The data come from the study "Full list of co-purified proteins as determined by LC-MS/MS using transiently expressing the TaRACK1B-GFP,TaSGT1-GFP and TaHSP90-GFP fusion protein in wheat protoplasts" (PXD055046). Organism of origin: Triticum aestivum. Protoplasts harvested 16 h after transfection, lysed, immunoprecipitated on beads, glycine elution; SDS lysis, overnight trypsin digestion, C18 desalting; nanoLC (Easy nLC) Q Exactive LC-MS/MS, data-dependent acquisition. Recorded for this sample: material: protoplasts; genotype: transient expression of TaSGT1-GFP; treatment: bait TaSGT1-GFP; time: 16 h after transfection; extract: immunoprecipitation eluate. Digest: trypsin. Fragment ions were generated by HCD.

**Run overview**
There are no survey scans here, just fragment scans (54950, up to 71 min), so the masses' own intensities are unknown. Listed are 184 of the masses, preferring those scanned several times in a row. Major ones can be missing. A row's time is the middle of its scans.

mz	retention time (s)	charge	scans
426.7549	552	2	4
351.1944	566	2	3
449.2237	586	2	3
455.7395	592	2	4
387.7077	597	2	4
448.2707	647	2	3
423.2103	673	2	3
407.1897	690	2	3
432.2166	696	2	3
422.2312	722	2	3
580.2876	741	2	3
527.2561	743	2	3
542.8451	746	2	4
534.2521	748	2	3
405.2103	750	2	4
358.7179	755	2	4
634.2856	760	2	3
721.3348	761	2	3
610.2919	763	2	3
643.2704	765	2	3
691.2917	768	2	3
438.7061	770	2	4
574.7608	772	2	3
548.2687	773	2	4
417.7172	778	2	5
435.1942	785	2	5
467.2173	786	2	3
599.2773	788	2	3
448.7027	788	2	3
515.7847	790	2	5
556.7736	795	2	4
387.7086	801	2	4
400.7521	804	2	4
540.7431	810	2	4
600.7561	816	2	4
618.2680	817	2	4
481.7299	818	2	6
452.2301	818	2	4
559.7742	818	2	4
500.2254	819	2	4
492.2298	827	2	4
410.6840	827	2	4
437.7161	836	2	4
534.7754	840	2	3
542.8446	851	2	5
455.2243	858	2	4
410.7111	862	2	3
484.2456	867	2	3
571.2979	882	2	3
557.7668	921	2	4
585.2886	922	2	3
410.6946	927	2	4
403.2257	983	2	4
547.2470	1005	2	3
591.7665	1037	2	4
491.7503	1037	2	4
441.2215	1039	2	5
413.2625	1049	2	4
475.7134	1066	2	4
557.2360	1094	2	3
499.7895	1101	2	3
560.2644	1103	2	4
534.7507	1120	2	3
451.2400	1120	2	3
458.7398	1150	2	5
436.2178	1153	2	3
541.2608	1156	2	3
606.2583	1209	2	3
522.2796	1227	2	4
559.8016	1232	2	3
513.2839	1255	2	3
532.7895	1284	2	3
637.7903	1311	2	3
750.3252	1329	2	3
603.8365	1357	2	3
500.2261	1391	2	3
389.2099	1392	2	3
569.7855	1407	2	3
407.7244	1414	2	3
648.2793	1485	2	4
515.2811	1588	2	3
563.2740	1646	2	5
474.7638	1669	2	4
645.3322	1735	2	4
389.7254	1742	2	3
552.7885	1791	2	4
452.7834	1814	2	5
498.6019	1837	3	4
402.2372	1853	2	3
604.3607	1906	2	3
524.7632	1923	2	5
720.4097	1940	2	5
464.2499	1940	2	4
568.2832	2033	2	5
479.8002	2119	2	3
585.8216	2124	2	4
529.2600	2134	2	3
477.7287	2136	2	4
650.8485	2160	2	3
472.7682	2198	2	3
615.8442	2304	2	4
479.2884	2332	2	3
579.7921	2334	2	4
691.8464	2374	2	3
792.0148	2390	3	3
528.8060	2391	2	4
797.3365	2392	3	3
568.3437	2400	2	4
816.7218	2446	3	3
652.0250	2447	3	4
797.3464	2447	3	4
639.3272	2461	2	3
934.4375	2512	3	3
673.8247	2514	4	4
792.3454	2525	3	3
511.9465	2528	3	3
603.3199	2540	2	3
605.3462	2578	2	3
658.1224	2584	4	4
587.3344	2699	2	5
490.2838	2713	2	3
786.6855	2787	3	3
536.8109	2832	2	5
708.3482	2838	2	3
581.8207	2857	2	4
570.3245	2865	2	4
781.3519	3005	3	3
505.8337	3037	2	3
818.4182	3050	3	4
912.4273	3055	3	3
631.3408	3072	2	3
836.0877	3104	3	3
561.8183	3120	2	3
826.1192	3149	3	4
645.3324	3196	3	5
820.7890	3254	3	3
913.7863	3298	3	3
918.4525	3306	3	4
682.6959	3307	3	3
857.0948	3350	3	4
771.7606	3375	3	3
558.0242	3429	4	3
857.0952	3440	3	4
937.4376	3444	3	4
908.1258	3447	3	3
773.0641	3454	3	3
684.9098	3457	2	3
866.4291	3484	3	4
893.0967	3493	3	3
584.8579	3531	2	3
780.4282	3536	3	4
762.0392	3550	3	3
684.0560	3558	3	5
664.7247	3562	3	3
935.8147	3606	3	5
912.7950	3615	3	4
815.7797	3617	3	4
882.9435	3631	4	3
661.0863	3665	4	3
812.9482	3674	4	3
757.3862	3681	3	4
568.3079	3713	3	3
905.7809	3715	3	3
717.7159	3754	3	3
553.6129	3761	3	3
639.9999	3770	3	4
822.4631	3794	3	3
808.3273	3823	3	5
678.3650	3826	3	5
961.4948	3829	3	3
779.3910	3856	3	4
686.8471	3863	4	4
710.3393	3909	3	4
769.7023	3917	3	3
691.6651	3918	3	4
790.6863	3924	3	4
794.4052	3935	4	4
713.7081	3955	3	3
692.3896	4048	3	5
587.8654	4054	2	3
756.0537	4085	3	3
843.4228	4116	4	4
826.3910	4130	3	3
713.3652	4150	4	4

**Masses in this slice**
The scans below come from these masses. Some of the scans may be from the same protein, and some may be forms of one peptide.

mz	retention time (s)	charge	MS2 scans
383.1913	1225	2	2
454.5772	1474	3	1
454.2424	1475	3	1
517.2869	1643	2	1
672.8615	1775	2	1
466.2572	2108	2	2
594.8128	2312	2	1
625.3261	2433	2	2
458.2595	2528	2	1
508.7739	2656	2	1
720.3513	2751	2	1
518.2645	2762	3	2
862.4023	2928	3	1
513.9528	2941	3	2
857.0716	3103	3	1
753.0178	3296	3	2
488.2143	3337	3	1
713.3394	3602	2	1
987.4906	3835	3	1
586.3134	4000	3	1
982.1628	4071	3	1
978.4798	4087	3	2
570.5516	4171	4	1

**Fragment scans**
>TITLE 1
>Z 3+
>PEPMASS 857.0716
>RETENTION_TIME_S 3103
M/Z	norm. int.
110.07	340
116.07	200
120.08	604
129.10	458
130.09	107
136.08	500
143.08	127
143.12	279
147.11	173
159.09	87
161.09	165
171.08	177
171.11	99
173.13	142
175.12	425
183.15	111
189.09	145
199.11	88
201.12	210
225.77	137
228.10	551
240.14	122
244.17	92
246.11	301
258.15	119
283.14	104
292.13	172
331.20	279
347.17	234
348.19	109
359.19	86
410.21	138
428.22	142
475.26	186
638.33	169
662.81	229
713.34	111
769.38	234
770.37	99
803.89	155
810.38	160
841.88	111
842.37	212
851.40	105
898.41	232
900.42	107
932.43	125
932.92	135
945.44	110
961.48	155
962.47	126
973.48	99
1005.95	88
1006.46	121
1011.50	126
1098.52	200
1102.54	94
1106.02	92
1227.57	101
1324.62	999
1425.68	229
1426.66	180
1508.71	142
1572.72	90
Hits: {"STGISLFYQM(+15.99)TPESLEMYKGDR": "very high, 99%"}
Ion assignments:
y(1): 175.12
y(3): 347.17
y(4): 475.26
y(5): 638.33
y(6): 769.38
y(7): 898.41
y(8): 1011.50
y(9): 1098.52
y(10): 1227.57
y(11): 1324.62
y(11)²⁺: 662.81
y(12): 1425.68
y(12)²⁺: 713.34
y(13): 1572.72
y(15)²⁺: 932.43
y(16)²⁺: 1005.95
y(18)²⁺: 1106.02
b(2): 189.09
b(3): 246.11
b(4): 359.19
y(13)-CH4SO: 1508.71
y(14)-H2O²⁺: 841.88
y(14)-NH3²⁺: 842.37
y(15)-CH4SO²⁺: 900.42
b(2)-H2O: 171.08
b(3)-H2O: 228.10
b(5)-H2O: 428.22
a(2): 161.09
a(4): 331.20
precursor-NH3³⁺: 851.40
GI-CO internal: 143.12
GI internal: 171.11
IS-CO internal: 173.13
TP internal: 199.11
IS internal: 201.12
GIS-H2O internal: 240.14
GIS internal: 258.15
YQ internal: 292.13
SLF internal: 348.19
immonium F: 120.08
immonium Y: 136.08
y(16)²⁺ isotope: 1006.46

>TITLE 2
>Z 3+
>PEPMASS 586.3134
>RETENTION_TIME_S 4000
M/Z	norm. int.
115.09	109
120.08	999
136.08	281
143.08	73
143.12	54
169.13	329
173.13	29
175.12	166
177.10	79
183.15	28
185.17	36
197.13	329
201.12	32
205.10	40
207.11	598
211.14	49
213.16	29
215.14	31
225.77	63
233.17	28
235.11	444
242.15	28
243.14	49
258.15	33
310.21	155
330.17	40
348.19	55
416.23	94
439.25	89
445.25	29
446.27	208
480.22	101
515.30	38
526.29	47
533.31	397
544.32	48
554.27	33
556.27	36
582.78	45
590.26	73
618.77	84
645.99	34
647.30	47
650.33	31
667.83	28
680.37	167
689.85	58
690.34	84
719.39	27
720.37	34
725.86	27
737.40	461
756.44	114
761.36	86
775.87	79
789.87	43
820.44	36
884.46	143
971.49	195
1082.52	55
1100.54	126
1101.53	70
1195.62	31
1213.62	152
Hits: {"AYLPVIESFGFSGTLR": "very high, 99%"}
Ion assignments:
y(1): 175.12
y(4): 446.27
y(5): 533.31
y(6): 680.37
y(7): 737.40
y(8): 884.46
y(9): 971.49
y(10): 1100.54
y(11): 1213.62
b(2): 235.11
b(3): 348.19
b(4): 445.25
b(5): 544.32
y(5)-H2O: 515.30
y(5)-H2O²⁺: 258.15
y(7)-H2O: 719.39
y(7)-NH3: 720.37
y(10)-H2O: 1082.52
y(11)-H2O: 1195.62
a(2): 207.11
PV-CO internal: 169.13
FG-CO internal: 177.10
LP-CO internal: 183.15
VI-CO internal: 185.17
PV internal: 197.13
FG internal: 205.10
LP internal: 211.14
VI internal: 213.16
TL internal: 215.14
IE internal: 243.14
LPV internal: 310.21
IES internal: 330.17
PVIE internal: 439.25
PVIES internal: 526.29
immonium F: 120.08
immonium Y: 136.08

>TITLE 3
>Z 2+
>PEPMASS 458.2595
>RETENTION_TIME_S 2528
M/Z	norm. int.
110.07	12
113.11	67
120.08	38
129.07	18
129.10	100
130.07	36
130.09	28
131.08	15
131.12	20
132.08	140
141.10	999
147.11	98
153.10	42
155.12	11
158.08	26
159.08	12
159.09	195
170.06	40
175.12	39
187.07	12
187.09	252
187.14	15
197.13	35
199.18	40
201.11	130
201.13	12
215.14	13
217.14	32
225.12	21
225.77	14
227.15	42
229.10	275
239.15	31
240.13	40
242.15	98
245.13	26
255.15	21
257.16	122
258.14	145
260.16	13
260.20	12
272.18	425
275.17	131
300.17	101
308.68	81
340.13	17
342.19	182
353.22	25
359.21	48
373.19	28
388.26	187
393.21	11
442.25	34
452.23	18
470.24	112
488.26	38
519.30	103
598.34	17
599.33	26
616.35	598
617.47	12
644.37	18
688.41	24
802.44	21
Hits: {"LWPMLQK": "very high, 99%"}
Ion assignments:
y(1): 147.11
y(2): 275.17
y(3): 388.26
y(4): 519.30
y(5): 616.35
y(5)²⁺: 308.68
y(6): 802.44
b(2): 300.17
y(1)-H2O: 129.10
y(1)-NH3: 130.09
y(2)-H2O: 257.16
y(2)-NH3: 258.14
y(5)-NH3: 599.33
y(6)-NH3²⁺: 393.21
a(2): 272.18
PML internal: 342.19
MLQ internal: 373.19
PMLQ internal: 470.24
immonium W: 159.09

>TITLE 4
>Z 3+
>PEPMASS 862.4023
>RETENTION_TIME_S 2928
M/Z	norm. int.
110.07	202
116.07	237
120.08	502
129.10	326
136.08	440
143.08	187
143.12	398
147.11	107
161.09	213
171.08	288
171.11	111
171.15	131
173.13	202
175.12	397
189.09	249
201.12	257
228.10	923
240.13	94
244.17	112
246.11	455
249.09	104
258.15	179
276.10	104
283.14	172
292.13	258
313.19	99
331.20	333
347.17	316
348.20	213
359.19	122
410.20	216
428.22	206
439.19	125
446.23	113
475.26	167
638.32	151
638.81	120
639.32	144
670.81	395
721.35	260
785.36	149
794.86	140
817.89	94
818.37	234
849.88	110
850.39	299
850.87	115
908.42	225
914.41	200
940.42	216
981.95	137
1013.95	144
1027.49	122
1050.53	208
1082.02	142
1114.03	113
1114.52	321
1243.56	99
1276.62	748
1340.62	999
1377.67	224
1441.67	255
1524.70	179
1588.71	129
Compared with scan 1, the neutral mass is about 15.99 Da heavier. Recurring here: scan 1's b(2), b(3), b(4), y(1), y(3), y(4) and y(5). Moved by the same mass: scan 1's y(6) to 785.36, y(7) to 914.41, y(8) to 1027.49, y(9) to 1114.52, y(10) to 1243.56.
Hits: {"STGISLFYQM(+15.99)TPESLEM(+15.99)YKGDR": "very high, 99%"}
Ion assignments:
y(1): 175.12
y(3): 347.17
y(4): 475.26
y(5): 638.32
y(6): 785.36
y(7): 914.41
y(8): 1027.49
y(9): 1114.52
y(10): 1243.56
y(11): 1340.62
y(11)²⁺: 670.81
y(12): 1441.67
y(13): 1588.71
y(13)²⁺: 794.86
y(15)²⁺: 940.42
y(16)²⁺: 1013.95
b(2): 189.09
b(3): 246.11
b(4): 359.19
b(5): 446.23
y(9)-CH4SO: 1050.53
y(11)-CH4SO: 1276.62
y(12)-CH4SO: 1377.67
y(13)-CH4SO: 1524.70
y(14)-H2O²⁺: 849.88
y(15)-CH4SO²⁺: 908.42
y(16)-CH4SO²⁺: 981.95
b(2)-H2O: 171.08
b(3)-H2O: 228.10
b(5)-H2O: 428.22
a(2): 161.09
a(4): 331.20
GI-CO internal: 143.12
GI internal: 171.11
IS-CO internal: 173.13
IS internal: 201.12
GIS-H2O internal: 240.13
M(+15.99)T internal: 249.09
GIS internal: 258.15
QM(+15.99) internal: 276.10
YQ internal: 292.13
immonium F: 120.08
immonium Y: 136.08

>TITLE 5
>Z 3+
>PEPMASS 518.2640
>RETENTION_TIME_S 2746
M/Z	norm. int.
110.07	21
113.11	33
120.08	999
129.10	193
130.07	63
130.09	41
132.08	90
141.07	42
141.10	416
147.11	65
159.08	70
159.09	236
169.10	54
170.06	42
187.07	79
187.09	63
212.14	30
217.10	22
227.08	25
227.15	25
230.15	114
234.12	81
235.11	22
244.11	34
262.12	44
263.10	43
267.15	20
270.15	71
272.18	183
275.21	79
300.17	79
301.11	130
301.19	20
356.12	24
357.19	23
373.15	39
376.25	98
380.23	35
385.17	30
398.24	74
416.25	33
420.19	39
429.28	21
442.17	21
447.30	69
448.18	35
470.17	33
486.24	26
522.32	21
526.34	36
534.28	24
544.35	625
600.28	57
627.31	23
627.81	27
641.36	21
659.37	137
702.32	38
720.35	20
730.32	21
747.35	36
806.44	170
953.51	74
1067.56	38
Hits: {"LWGENFFDPATKK": "very high, 99%"}
Ion assignments:
y(1): 147.11
y(2): 275.21
y(3): 376.25
y(4): 447.30
y(5): 544.35
y(6): 659.37
y(7): 806.44
y(8): 953.51
y(9): 1067.56
y(9)²⁺: 534.28
y(11)²⁺: 627.31
y(12)²⁺: 720.35
b(2): 300.17
b(3): 357.19
b(4): 486.24
b(5): 600.28
b(6): 747.35
y(1)-H2O: 129.10
y(1)-NH3: 130.09
y(4)-H2O: 429.28
y(6)-H2O: 641.36
b(6)-NH3: 730.32
a(2): 272.18
PA-CO internal: 141.10
PA internal: 169.10
TK-H2O internal: 212.14
TK internal: 230.15
NF-CO internal: 234.12
FD-CO internal: 235.11
NF internal: 262.12
FD internal: 263.10
PAT internal: 270.15
GEN internal: 301.11
ATK internal: 301.19
WGE internal: 373.15
DPAT internal: 385.17
PATK internal: 398.24
GENF internal: 448.18
immonium F: 120.08
immonium W: 159.09
y(11)²⁺ isotope: 627.81

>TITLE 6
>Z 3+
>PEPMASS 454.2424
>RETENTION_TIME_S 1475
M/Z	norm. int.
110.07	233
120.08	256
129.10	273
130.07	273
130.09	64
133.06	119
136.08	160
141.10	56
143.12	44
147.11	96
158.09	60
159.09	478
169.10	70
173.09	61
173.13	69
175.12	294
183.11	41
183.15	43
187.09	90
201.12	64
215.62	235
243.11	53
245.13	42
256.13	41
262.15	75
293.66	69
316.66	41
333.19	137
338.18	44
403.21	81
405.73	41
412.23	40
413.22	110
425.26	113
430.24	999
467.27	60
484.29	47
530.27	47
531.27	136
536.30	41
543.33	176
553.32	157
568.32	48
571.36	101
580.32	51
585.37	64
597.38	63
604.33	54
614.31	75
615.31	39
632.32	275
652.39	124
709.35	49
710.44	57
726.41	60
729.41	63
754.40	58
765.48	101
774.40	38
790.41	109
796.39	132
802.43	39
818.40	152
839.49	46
Hits: {"RVM(+15.99)QTWLPASR": "very high, 99%"}
Ion assignments:
y(1): 175.12
y(2): 262.15
y(3): 333.19
y(4): 430.24
y(4)²⁺: 215.62
y(5): 543.33
y(6): 729.41
b(3): 403.21
b(4): 531.27
b(5): 632.32
b(5)²⁺: 316.66
b(6): 818.40
y(1)-NH3: 158.09
y(2)-NH3: 245.13
y(4)-H2O: 412.23
y(4)-NH3: 413.22
b(2)-NH3²⁺: 120.08
b(5)-CH4SO: 568.32
b(5)-H2O: 614.31
b(6)-CH4SO: 754.40
a(5): 604.33
a(6): 790.41
PA-CO internal: 141.10
PA internal: 169.10
PAS internal: 256.13
immonium W: 159.09
Likely interfering peptide: KLNQILVQHIR [z=3] - y(3) 425.26, b(4) 484.29, y(4) 553.32, b(5) 597.38, y(5) 652.39, y(6) 765.48

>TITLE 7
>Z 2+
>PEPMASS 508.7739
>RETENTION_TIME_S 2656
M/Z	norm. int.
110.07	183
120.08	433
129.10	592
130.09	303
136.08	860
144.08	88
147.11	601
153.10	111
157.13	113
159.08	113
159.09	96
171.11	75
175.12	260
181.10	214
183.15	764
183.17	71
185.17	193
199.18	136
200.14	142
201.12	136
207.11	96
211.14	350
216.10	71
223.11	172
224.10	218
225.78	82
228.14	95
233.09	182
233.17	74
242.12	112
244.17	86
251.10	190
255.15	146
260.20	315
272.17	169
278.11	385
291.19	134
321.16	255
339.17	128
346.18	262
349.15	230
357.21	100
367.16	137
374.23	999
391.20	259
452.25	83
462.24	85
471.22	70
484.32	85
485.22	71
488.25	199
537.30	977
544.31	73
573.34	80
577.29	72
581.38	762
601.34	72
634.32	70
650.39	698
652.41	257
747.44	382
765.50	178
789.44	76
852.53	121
Hits: {"(-17.03)-QGTPLYNIK": "very high, 99%"}
Ion assignments:
y(1): 147.11
y(2): 260.20
y(4): 537.30
y(5): 650.39
y(6): 747.44
y(6)²⁺: 374.23
b(4): 367.16
y(1)-H2O: 129.10
y(1)-NH3: 130.09
y(3)-NH3: 357.21
b(4)-H2O: 349.15
b(5)-H2O: 462.24
a(3): 242.12
a(4): 339.17
LYN internal: 391.20
PLYN internal: 488.25
immonium Y: 136.08
Likely interfering peptide: YSLAPLVPR [z=2] - y(1) 175.12, b(2) 251.10, y(2) 272.17, y(4) 484.32, y(5) 581.38, y(6) 652.41, y(7) 765.50

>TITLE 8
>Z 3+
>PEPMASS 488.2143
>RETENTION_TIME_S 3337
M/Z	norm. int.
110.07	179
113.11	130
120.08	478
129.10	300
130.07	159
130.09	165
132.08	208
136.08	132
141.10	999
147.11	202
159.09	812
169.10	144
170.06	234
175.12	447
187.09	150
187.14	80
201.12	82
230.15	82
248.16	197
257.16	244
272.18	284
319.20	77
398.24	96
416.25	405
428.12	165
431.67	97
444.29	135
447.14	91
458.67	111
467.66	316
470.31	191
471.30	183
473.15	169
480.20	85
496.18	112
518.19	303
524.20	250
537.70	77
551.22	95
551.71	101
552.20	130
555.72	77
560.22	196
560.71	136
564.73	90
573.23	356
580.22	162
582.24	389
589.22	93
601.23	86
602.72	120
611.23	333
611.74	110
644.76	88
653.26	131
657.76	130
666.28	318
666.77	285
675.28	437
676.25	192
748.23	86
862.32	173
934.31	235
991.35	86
Compared with scan 5, the neutral mass is about 90.15 Da lighter. The peaks in common include that scan's y(1). Moved by the same mass, divided by the ion's charge: that scan's y(11)²⁺ to 582.24 (y(10)²⁺ here), y(12)²⁺ to 675.28 (y(11)²⁺ here).
Hits: {"LWGENFFDPATK plus a potassium ion in place of a proton (+37.956 Da), site not determined": "high, 90%"}
Ion assignments:
y(1): 147.11
y(2): 248.16
y(3): 319.20
y(4): 416.25
y(10)²⁺: 582.24
y(11)²⁺: 675.28
b(4): 524.20
y(1)-H2O: 129.10
y(1)-NH3: 130.09
y(2)-H2O: 230.15
y(4)-H2O: 398.24
y(10)-H2O²⁺: 573.23
y(11)-H2O²⁺: 666.28
y(11)-NH3²⁺: 666.77
a(2): 272.18
immonium F: 120.08
immonium W: 159.09

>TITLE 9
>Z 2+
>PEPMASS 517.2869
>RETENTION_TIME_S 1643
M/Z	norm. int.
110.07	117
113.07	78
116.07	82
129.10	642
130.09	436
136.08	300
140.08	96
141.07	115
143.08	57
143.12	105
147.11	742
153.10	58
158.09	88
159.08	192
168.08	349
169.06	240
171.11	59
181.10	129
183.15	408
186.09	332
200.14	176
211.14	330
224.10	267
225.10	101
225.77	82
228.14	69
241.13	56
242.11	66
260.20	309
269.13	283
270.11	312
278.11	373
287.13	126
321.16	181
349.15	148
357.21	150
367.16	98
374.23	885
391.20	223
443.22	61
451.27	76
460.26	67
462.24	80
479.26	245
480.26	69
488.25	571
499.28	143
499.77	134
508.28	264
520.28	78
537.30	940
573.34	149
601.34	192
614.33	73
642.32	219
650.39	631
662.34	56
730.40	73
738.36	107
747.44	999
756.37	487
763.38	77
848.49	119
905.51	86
Compared with scan 7, this peptide measures about 17.03 Da heavier. Recurring here: scan 7's y(1), y(2), y(4), y(5), y(6) and y(6)²⁺.
Hits: {"QGTPLYNIK": "very high, 99%"}
Ion assignments:
y(1): 147.11
y(2): 260.20
y(4): 537.30
y(5): 650.39
y(6): 747.44
y(6)²⁺: 374.23
y(7): 848.49
y(8): 905.51
b(2): 186.09
b(3): 287.13
y(1)-H2O: 129.10
y(1)-NH3: 130.09
y(3)-NH3: 357.21
y(4)-NH3: 520.28
b(2)-H2O: 168.08
b(2)-NH3: 169.06
b(3)-H2O: 269.13
b(3)-NH3: 270.11
b(4)-NH3: 367.16
b(5)-H2O: 479.26
b(6)-H2O: 642.32
b(7)-H2O: 756.37
a(2): 158.09
precursor-H2O²⁺: 508.28
GT-H2O internal: 141.07
GT internal: 159.08
PL-CO internal: 183.15
NI-CO internal: 200.14
PL internal: 211.14
NI internal: 228.14
YN internal: 278.11
LYN internal: 391.20
PLYN internal: 488.25
PLYNI internal: 601.34
immonium Y: 136.08

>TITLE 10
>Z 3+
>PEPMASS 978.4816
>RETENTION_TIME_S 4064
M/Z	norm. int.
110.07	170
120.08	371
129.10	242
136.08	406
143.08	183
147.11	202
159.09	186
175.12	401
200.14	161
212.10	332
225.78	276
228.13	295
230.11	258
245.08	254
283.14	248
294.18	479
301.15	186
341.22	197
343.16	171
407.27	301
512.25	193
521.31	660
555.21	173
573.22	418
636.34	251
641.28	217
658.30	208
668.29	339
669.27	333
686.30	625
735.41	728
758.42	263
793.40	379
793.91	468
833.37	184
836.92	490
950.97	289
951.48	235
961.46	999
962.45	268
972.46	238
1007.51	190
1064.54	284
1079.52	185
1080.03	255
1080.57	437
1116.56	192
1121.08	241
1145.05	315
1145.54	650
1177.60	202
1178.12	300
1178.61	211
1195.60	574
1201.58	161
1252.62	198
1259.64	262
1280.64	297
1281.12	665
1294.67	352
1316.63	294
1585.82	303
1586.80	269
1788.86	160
Hits: {"DGDEYLINLIDSPGHVDFSSEVTAALR": "moderate, 70%", "DGNEYLINLIDSPGHVDFSSEVTAALR with an M+1 precursor": "very low, 20%"}
More than one peptide fits the precursor and some of the fragments.
Ion assignments (top candidate):
y(1): 175.12
y(10): 1080.57
y(11): 1195.60
y(12): 1294.67
y(15)²⁺: 793.40
y(16)²⁺: 836.92
y(18)²⁺: 950.97
y(19)²⁺: 1007.51
y(20)²⁺: 1064.54
y(21)²⁺: 1121.08
LIN internal: 341.22
immonium H: 110.07
immonium F: 120.08
immonium Y: 136.08
y(15)²⁺ isotope: 793.91

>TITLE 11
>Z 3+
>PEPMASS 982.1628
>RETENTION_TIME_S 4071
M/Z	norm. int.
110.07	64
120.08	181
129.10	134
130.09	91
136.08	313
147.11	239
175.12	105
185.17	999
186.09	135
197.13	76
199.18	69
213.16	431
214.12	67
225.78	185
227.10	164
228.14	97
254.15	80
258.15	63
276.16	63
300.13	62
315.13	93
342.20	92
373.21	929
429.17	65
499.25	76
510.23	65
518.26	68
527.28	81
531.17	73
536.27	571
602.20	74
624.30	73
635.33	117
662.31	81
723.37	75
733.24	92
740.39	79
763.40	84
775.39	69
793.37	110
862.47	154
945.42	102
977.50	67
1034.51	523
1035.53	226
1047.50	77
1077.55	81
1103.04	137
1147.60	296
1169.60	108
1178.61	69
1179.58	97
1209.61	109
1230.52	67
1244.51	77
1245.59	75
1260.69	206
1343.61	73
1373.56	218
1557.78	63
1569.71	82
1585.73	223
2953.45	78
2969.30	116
Hits: no confident match

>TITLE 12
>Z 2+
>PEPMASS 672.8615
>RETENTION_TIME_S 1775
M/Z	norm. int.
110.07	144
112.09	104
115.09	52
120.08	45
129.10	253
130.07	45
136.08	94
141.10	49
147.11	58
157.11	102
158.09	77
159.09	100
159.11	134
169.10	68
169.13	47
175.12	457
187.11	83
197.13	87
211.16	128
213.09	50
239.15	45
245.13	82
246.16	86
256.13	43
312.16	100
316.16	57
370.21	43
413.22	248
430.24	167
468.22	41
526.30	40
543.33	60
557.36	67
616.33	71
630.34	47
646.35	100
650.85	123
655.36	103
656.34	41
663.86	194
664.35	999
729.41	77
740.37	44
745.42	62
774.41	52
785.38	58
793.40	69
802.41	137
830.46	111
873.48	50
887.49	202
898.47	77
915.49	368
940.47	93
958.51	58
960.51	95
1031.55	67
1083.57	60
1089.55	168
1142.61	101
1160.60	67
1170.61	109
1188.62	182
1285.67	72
Compared with scan 6, the neutral mass is about 16.00 Da lighter. Shared peaks include scan 6's y(1), y(4), y(5) and y(6). Moved by the same mass: that scan's b(5) to 616.33, b(6) to 802.41.
Hits: {"RVMQTWLPASR": "very high, 99%"}
Ion assignments:
y(1): 175.12
y(4): 430.24
y(5): 543.33
y(6): 729.41
y(7): 830.46
y(8): 958.51
y(9): 1089.55
y(10): 1188.62
b(5): 616.33
b(6): 802.41
b(7): 915.49
b(9): 1083.57
b(10): 1170.61
y(1)-H2O: 157.11
y(1)-NH3: 158.09
y(2)-NH3: 245.13
y(4)-NH3: 413.22
y(5)-NH3: 526.30
b(2)-NH3: 239.15
b(6)-NH3: 785.38
b(7)-NH3: 898.47
a(6): 774.41
a(7): 887.49
a(10): 1142.61
precursor-H2O²⁺: 663.86
precursor-NH3²⁺: 664.35
PA-CO internal: 141.10
PA internal: 169.10
PAS internal: 256.13
immonium R-NH3: 112.09
immonium W: 159.09

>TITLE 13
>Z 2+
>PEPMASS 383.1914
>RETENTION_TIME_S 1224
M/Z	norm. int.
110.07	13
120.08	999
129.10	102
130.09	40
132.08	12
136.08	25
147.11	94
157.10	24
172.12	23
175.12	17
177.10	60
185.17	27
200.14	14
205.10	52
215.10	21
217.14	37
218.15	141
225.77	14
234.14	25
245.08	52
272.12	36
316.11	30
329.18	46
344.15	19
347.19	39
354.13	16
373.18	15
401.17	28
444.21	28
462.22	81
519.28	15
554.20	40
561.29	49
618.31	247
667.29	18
Hits: {"FGVDEAK": "very high, 99%"}
Ion assignments:
y(1): 147.11
y(2): 218.15
y(3): 347.19
y(4): 462.22
y(5): 561.29
y(6): 618.31
b(2): 205.10
y(1)-H2O: 129.10
y(1)-NH3: 130.09
y(2)-H2O: 200.14
y(3)-H2O: 329.18
y(4)-H2O: 444.21
a(2): 177.10
GV internal: 157.10
VD internal: 215.10
DE internal: 245.08
GVD internal: 272.12
DEA internal: 316.11
VDE internal: 344.15
GVDE internal: 401.17
immonium F: 120.08

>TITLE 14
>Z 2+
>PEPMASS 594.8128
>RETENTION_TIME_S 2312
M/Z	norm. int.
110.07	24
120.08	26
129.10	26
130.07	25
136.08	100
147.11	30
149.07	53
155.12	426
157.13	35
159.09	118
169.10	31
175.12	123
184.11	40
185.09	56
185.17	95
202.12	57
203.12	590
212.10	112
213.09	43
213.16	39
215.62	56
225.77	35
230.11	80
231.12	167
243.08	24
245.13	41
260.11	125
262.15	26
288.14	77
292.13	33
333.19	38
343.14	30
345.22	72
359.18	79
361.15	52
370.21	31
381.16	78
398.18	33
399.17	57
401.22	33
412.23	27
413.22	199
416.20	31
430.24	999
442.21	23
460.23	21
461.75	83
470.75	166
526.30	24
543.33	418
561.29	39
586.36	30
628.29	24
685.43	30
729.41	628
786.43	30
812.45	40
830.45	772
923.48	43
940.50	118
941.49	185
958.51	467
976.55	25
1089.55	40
Compared with scan 12, this peptide measures about 156.10 Da lighter. Shared peaks include that scan's y(1), y(4), y(5), y(6), y(7), y(8) and y(9). Shifted by that mass: scan 12's b(5) to 460.23 (b(4) here).
Hits: {"VMQTWLPASR": "very high, 99%"}
Ion assignments:
y(1): 175.12
y(2): 262.15
y(3): 333.19
y(4): 430.24
y(5): 543.33
y(6): 729.41
y(7): 830.45
y(8): 958.51
y(9): 1089.55
b(2): 231.12
b(3): 359.18
b(4): 460.23
y(2)-NH3: 245.13
y(4)-H2O: 412.23
y(4)-NH3: 413.22
y(5)-NH3: 526.30
y(7)-H2O: 812.45
y(8)-H2O: 940.50
y(8)-NH3: 941.49
y(8)-H2O²⁺: 470.75
b(4)-H2O: 442.21
b(5)-H2O: 628.29
a(2): 203.12
PA internal: 169.10
QT-CO internal: 202.12
QT-H2O internal: 212.10
QT internal: 230.11
MQ internal: 260.11
TW internal: 288.14
MQT-H2O internal: 343.14
MQT internal: 361.15
QTW-H2O internal: 398.18
TWL internal: 401.22
QTW internal: 416.20
immonium W: 159.09

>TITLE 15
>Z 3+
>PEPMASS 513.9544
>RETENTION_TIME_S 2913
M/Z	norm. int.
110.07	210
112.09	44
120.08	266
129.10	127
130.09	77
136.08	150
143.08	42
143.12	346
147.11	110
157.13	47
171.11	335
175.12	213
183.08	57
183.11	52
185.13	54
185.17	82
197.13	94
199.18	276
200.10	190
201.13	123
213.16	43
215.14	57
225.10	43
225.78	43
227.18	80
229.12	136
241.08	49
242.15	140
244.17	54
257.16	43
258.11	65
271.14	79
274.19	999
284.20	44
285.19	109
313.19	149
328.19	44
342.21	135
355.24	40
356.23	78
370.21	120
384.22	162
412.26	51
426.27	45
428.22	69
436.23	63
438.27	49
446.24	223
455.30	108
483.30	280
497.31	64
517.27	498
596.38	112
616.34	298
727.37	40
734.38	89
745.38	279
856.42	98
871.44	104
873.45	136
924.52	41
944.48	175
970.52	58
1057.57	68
Hits: {"VAAAGIIAQEVAGDVR": "very high, 99%"}
Ion assignments:
y(1): 175.12
y(2): 274.19
y(4): 446.24
y(5): 517.27
y(6): 616.34
y(7): 745.38
y(8): 873.45
y(9): 944.48
y(10): 1057.57
b(2): 171.11
b(3): 242.15
b(4): 313.19
b(5): 370.21
b(6): 483.30
b(7): 596.38
b(10): 924.52
y(2)-NH3: 257.16
y(7)-H2O: 727.37
y(8)-NH3: 856.42
a(2): 143.12
a(4): 285.19
a(6): 455.30
AA internal: 143.08
IA-CO internal: 157.13
IA internal: 185.13
II-CO internal: 199.18
AQ internal: 200.10
EV-CO internal: 201.13
II internal: 227.18
EV internal: 229.12
QE internal: 258.11
AAAG internal: 271.14
AGII internal: 355.24
IIAQ internal: 426.27
immonium R-NH3: 112.09

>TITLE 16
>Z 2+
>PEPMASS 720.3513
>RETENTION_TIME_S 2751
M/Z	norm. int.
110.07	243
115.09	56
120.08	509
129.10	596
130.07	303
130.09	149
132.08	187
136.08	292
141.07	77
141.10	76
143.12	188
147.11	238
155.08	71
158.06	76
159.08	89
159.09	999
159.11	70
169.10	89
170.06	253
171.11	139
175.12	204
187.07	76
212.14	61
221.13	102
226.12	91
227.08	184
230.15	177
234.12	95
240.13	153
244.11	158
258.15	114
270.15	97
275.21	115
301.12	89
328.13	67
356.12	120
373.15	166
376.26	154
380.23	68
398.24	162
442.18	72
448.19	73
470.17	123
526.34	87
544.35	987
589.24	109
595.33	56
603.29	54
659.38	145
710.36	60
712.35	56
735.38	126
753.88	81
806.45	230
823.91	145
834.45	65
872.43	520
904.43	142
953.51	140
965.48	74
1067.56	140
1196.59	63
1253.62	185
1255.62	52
Relative to scan 5, this peptide measures about 113.08 Da lighter. Recurring here: scan 5's y(1), y(2), y(3), y(5), y(6), y(7), y(8) and y(9). Moved by the same mass: that scan's b(3) to 244.11 (b(2) here), b(4) to 373.15 (b(3) here).
Hits: {"WGENFFDPATKK": "very high, 99%"}
Ion assignments:
y(1): 147.11
y(2): 275.21
y(3): 376.26
y(5): 544.35
y(6): 659.38
y(7): 806.45
y(8): 953.51
y(9): 1067.56
y(10): 1196.59
y(11): 1253.62
b(2): 244.11
b(3): 373.15
y(1)-H2O: 129.10
y(1)-NH3: 130.09
y(5)-H2O: 526.34
b(4)-NH3: 470.17
PA-CO internal: 141.10
GE-CO internal: 159.08
PA internal: 169.10
GE internal: 187.07
TK-H2O internal: 212.14
TK internal: 230.15
PAT internal: 270.15
GEN internal: 301.12
PATK internal: 398.24
immonium F: 120.08
immonium W: 159.09

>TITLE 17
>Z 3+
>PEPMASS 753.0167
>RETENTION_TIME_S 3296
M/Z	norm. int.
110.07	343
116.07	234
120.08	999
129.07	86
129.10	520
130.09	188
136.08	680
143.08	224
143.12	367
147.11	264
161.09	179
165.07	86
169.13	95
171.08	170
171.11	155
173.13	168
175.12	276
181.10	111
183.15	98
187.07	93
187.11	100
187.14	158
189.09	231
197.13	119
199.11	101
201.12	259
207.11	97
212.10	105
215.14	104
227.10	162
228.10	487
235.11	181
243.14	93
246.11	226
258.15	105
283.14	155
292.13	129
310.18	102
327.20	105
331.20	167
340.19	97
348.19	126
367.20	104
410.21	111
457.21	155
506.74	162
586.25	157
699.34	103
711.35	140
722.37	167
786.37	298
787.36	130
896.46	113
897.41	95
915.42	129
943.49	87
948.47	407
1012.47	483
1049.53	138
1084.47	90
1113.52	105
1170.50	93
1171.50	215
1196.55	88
Relative to scan 1, this peptide measures about 312.16 Da lighter. Shared peaks include scan 1's b(2) and b(3). Shifted by that mass: that scan's y(6) to 457.21 (y(3) here), y(7) to 586.25 (y(4) here), y(8) to 699.34 (y(5) here), y(10) to 915.42 (y(7) here), y(11) to 1012.47 (y(8) here).
Hits: {"STGISLFYQM(+15.99)TPESLEM(+15.99)YK": "very high, 99%"}
Ion assignments:
y(1): 147.11
y(2): 310.18
y(3): 457.21
y(4): 586.25
y(5): 699.34
y(6): 786.37
y(7): 915.42
y(8): 1012.47
y(8)²⁺: 506.74
y(9): 1113.52
b(2): 189.09
b(3): 246.11
y(1)-H2O: 129.10
y(1)-NH3: 130.09
y(7)-H2O: 897.41
y(8)-CH4SO: 948.47
y(9)-CH4SO: 1049.53
y(10)-CH4SO: 1196.55
b(2)-H2O: 171.08
b(3)-H2O: 228.10
a(2): 161.09
GI-CO internal: 143.12
GI internal: 171.11
IS-CO internal: 173.13
TP-H2O internal: 181.10
TP internal: 199.11
IS internal: 201.12
LE-CO internal: 215.14
PE internal: 227.10
LE internal: 243.14
GIS internal: 258.15
YQ internal: 292.13
SLF internal: 348.19
immonium F: 120.08
immonium Y: 136.08

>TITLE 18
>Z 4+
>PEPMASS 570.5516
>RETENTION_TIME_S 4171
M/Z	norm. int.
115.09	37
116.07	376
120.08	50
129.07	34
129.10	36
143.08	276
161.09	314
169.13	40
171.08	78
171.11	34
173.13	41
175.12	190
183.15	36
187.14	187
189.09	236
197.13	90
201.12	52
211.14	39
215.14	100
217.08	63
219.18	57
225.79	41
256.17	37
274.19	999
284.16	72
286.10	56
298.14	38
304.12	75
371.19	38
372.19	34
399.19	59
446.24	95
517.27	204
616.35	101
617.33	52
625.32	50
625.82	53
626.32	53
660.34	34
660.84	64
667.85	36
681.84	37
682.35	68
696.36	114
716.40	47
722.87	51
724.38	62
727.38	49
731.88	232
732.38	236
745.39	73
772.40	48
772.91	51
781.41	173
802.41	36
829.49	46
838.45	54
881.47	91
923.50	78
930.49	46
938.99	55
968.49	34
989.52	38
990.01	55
Compared with scan 15, the neutral mass is about 739.34 Da heavier. Recurring here: that scan's y(1), y(2), y(4), y(5) and y(6).
Hits: {"STLTDSLVAAAGIIAQEVAGDVR + a sodium ion in place of a proton (+21.982 Da) (site open)": "high, 90%"}
Ion assignments:
y(1): 175.12
y(2): 274.19
y(4): 446.24
y(5): 517.27
y(6): 616.35
y(12)²⁺: 625.32
y(13)²⁺: 660.84
y(14)²⁺: 696.36
y(15)²⁺: 731.88
y(16)²⁺: 781.41
y(18)²⁺: 881.47
y(19)²⁺: 938.99
y(20)²⁺: 989.52
b(2): 189.09
y(3)-NH3: 372.19
y(15)-H2O²⁺: 722.87
y(16)-H2O²⁺: 772.40
y(16)-NH3²⁺: 772.91
y(19)-NH3²⁺: 930.49
b(2)-H2O: 171.08
b(3)-H2O: 284.16
a(2): 161.09
AA-CO internal: 115.09
AG internal: 129.07
AA internal: 143.08
VA internal: 171.11
SL-CO internal: 173.13
TL-CO internal: 187.14
TL-H2O internal: 197.13
SL internal: 201.12
TL internal: 215.14
TD internal: 217.08
TDS-H2O internal: 286.10
TDS internal: 304.12
y(12)²⁺ isotope: 625.82
y(12)²⁺ 2nd isotope: 626.32
y(15)²⁺ isotope: 732.38
y(20)²⁺ isotope: 990.01

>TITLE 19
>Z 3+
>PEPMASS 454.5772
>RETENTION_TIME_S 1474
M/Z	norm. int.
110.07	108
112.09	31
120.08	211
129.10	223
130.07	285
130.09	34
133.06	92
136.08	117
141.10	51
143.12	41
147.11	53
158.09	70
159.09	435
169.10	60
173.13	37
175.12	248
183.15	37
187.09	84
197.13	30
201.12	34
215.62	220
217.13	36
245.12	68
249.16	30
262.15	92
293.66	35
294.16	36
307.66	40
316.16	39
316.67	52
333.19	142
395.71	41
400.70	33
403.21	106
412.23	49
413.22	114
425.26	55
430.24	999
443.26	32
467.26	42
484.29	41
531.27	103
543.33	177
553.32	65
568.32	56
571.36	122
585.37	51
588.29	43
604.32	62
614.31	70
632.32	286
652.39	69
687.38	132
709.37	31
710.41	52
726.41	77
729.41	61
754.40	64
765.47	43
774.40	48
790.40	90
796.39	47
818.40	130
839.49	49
Hits: {"RVM(+15.99)QTWLPASR with an M+1 precursor": "very high, 99%"}
Ion assignments:
y(1): 175.12
y(2): 262.15
y(3): 333.19
y(4): 430.24
y(4)²⁺: 215.62
y(5): 543.33
y(6): 729.41
b(3): 403.21
b(4): 531.27
b(5): 632.32
b(5)²⁺: 316.67
b(6): 818.40
y(1)-NH3: 158.09
y(2)-NH3: 245.12
y(3)-NH3: 316.16
y(4)-H2O: 412.23
y(4)-NH3: 413.22
b(2)-NH3²⁺: 120.08
b(5)-CH4SO: 568.32
b(5)-H2O: 614.31
b(5)-H2O²⁺: 307.66
b(6)-CH4SO: 754.40
b(6)-H2O²⁺: 400.70
a(5): 604.32
a(6): 790.40
PA-CO internal: 141.10
PA internal: 169.10
immonium R-NH3: 112.09
immonium W: 159.09

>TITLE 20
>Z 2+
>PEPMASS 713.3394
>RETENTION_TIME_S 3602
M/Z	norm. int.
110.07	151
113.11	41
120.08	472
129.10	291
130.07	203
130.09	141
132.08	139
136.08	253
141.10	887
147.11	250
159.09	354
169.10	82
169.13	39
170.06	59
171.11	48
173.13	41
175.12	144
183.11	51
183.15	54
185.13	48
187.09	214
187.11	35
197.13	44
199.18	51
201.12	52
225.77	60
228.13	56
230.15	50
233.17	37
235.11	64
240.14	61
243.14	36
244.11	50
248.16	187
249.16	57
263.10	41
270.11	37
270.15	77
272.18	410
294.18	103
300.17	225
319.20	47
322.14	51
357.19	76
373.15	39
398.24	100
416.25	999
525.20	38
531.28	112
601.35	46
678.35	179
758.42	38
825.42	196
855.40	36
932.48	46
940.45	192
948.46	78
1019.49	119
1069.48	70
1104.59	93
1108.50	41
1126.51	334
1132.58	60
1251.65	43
Relative to scan 8, this peptide measures about 36.96 Da lighter. The peaks in common include that scan's y(1), y(2), y(3) and y(4).
Hits: {"LWGEN(+0.98)FFDPATK": "very high, 99%"}
Ion assignments:
y(1): 147.11
y(2): 248.16
y(3): 319.20
y(4): 416.25
y(5): 531.28
y(6): 678.35
y(7): 825.42
y(8): 940.45
y(9): 1069.48
y(10): 1126.51
b(2): 300.17
b(3): 357.19
y(1)-H2O: 129.10
y(1)-NH3: 130.09
y(2)-H2O: 230.15
y(4)-H2O: 398.24
y(10)-H2O: 1108.50
a(2): 272.18
PA-CO internal: 141.10
PA internal: 169.10
N(+0.98)F-CO internal: 235.11
WG internal: 244.11
N(+0.98)F internal: 263.10
PAT internal: 270.15
WGE internal: 373.15
N(+0.98)FFD internal: 525.20
immonium F: 120.08
immonium W: 159.09

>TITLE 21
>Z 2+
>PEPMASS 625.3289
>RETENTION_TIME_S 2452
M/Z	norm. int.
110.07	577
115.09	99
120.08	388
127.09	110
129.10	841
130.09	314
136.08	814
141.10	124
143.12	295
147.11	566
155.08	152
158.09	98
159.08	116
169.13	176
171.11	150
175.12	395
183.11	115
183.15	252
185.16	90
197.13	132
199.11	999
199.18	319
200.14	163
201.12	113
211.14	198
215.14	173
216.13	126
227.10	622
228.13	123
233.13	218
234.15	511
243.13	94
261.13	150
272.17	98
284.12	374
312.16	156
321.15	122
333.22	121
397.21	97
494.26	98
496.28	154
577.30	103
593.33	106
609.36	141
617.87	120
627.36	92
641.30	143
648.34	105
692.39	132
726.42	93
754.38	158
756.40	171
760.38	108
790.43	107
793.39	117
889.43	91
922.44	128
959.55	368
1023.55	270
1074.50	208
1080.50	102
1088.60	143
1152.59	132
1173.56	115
Hits: {"PEGPLM(+15.99)LYVSK": "very high, 99%"}
Ion assignments:
y(1): 147.11
y(2): 234.15
y(3): 333.22
y(4): 496.28
y(5): 609.36
y(6): 756.40
y(9): 1023.55
y(10): 1152.59
b(2): 227.10
b(3): 284.12
b(5): 494.26
b(6): 641.30
b(7): 754.38
y(1)-H2O: 129.10
y(1)-NH3: 130.09
y(2)-H2O: 216.13
y(9)-CH4SO: 959.55
y(10)-CH4SO: 1088.60
b(6)-CH4SO: 577.30
a(2): 199.11
precursor-CH4SO²⁺: 593.33
GP-CO internal: 127.09
GP internal: 155.08
PL-CO internal: 183.15
PL internal: 211.14
LM(+15.99)-CO internal: 233.13
LM(+15.99) internal: 261.13
EGPL internal: 397.21
immonium Y: 136.08

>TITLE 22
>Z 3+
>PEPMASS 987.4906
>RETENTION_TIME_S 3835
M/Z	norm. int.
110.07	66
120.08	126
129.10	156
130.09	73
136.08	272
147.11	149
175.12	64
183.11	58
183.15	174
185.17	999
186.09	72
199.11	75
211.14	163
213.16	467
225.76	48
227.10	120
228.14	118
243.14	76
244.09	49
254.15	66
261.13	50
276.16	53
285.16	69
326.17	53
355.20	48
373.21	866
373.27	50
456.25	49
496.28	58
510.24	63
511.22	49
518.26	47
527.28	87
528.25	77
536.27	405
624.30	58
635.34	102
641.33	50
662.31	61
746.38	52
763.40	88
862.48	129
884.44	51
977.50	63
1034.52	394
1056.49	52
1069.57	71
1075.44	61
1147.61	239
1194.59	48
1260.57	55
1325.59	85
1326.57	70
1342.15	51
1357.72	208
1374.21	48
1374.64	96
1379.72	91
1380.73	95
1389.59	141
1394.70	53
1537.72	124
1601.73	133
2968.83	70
Hits: {"VIENANVIM(+15.99)ATYEDVLLGDVQVYPEK plus a sodium ion in place of a proton (+21.982 Da), site not determined": "high, 90%"}
Ion assignments:
y(1): 147.11
y(2): 276.16
y(3): 373.21
y(4): 536.27
y(5): 635.34
y(6): 763.40
y(7): 862.48
y(8): 977.50
y(9): 1034.52
y(10): 1147.61
y(24)²⁺: 1374.64
b(2): 213.16
b(4): 456.25
b(5): 527.28
b(6): 641.33
b(14): 1601.73
y(1)-H2O: 129.10
y(1)-NH3: 130.09
y(3)-H2O: 355.20
y(4)-H2O: 518.26
y(6)-NH3: 746.38
b(6)-NH3: 624.30
b(14)-CH4SO: 1537.72
a(2): 185.17
NA internal: 186.09
PE-CO internal: 199.11
PE internal: 227.10
VQ internal: 228.14
IE internal: 243.14
EN internal: 244.09
IM(+15.99) internal: 261.13
ANV internal: 285.16
immonium Y: 136.08

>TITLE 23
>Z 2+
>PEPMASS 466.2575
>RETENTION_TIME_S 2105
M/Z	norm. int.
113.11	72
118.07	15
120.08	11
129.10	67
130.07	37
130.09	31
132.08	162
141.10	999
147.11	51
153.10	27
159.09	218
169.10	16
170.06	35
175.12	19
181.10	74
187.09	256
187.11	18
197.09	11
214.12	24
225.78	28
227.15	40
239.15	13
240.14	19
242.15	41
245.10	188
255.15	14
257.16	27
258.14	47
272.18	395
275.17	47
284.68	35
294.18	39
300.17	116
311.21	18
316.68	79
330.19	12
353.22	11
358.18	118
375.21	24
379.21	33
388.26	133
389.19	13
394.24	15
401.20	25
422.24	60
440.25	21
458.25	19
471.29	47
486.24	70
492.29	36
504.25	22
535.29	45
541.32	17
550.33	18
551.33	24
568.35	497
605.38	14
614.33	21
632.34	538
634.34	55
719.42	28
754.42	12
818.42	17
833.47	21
Compared with scan 3, this peptide measures about 16.00 Da heavier. Recurring here: scan 3's b(2), y(1), y(2) and y(3). Moved by the same mass, divided by the ion's charge: that scan's y(4) to 535.29, y(5) to 632.34, y(5)²⁺ to 316.68, y(6) to 818.42.
Hits: {"LWPM(+15.99)LQK": "very high, 99%"}
Ion assignments:
y(1): 147.11
y(2): 275.17
y(3): 388.26
y(4): 535.29
y(5): 632.34
y(5)²⁺: 316.68
y(6): 818.42
b(2): 300.17
y(1)-H2O: 129.10
y(1)-NH3: 130.09
y(2)-H2O: 257.16
y(2)-NH3: 258.14
y(4)-CH4SO: 471.29
y(5)-CH4SO: 568.35
y(5)-CH4SO²⁺: 284.68
y(6)-CH4SO: 754.42
y(6)-NH3²⁺: 401.20
b(3)-H2O: 379.21
a(2): 272.18
PM(+15.99)L internal: 358.18
M(+15.99)LQ internal: 389.19
PM(+15.99)LQ internal: 486.24
immonium W: 159.09

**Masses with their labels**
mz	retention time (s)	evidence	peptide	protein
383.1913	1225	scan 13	FGVDEAK	Tr-type G domain-containing protein (A0A3B6I3X0)
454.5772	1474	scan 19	RVM(+15.99)QTWLPASR with an M+1 precursor	Tr-type G domain-containing protein (A0A3B6I3X0)
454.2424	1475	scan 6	RVM(+15.99)QTWLPASR	Tr-type G domain-containing protein (A0A3B6I3X0)
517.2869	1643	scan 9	QGTPLYNIK	a variant or close relative of Tr-type G domain-containing protein (A0A3B6I3X0)
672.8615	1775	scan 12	RVMQTWLPASR	Tr-type G domain-containing protein (A0A3B6I3X0)
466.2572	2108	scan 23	LWPM(+15.99)LQK	a variant or close relative of Tr-type G domain-containing protein (A0A3B6I3X0)
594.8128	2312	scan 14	VMQTWLPASR	Tr-type G domain-containing protein (A0A3B6I3X0)
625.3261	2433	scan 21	PEGPLM(+15.99)LYVSK	a variant or close relative of Tr-type G domain-containing protein (A0A3B6I3X0)
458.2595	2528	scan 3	LWPMLQK	a variant or close relative of Tr-type G domain-containing protein (A0A3B6I3X0)
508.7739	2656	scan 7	(-17.03)-QGTPLYNIK	a variant or close relative of Tr-type G domain-containing protein (A0A3B6I3X0)
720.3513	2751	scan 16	WGENFFDPATKK	Tr-type G domain-containing protein (A0A3B6I3X0)
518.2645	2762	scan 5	LWGENFFDPATKK	Tr-type G domain-containing protein (A0A3B6I3X0)
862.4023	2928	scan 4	STGISLFYQM(+15.99)TPESLEM(+15.99)YKGDR	Tr-type G domain-containing protein (A0A3B6I3X0)
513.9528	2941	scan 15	VAAAGIIAQEVAGDVR	Tr-type G domain-containing protein (A0A3B6I3X0)
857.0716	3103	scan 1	STGISLFYQM(+15.99)TPESLEMYKGDR	Tr-type G domain-containing protein (A0A3B6I3X0)
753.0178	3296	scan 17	STGISLFYQM(+15.99)TPESLEM(+15.99)YK	Tr-type G domain-containing protein (A0A3B6I3X0)
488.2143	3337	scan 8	LWGENFFDPATK and a potassium ion in place of a proton (+37.956 Da), position not fixed by the fragments	Tr-type G domain-containing protein (A0A3B6I3X0)
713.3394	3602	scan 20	LWGEN(+0.98)FFDPATK	Tr-type G domain-containing protein (A0A3B6I3X0)
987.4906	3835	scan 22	VIENANVIM(+15.99)ATYEDVLLGDVQVYPEK and a sodium ion in place of a proton (+21.982 Da), position not fixed by the fragments	Tr-type G domain-containing protein (A0A3B6I3X0)
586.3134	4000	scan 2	AYLPVIESFGFSGTLR	a variant or close relative of Tr-type G domain-containing protein (A0A3B6I3X0)
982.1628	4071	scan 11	not assigned	-
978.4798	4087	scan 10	DGDEYLINLIDSPGHVDFSSEVTAALR (uncertain)	Tr-type G domain-containing protein (A0A3B6I3X0), if the peptide is right
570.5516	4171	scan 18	STLTDSLVAAAGIIAQEVAGDVR plus a sodium ion in place of a proton (+21.982 Da), site not determined	Tr-type G domain-containing protein (A0A3B6I3X0)

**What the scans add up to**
- Scans 1, 2, 3, 4, 5, 6, 7, 8, 9, 12, 13, 14, 15, 16, 17, 18, 19, 20, 21, 22 and 23: 15 peptides of Tr-type G domain-containing protein (LOC123087809, A0A3B6I3X0) or of its close relatives. Scan 10 may belong here too.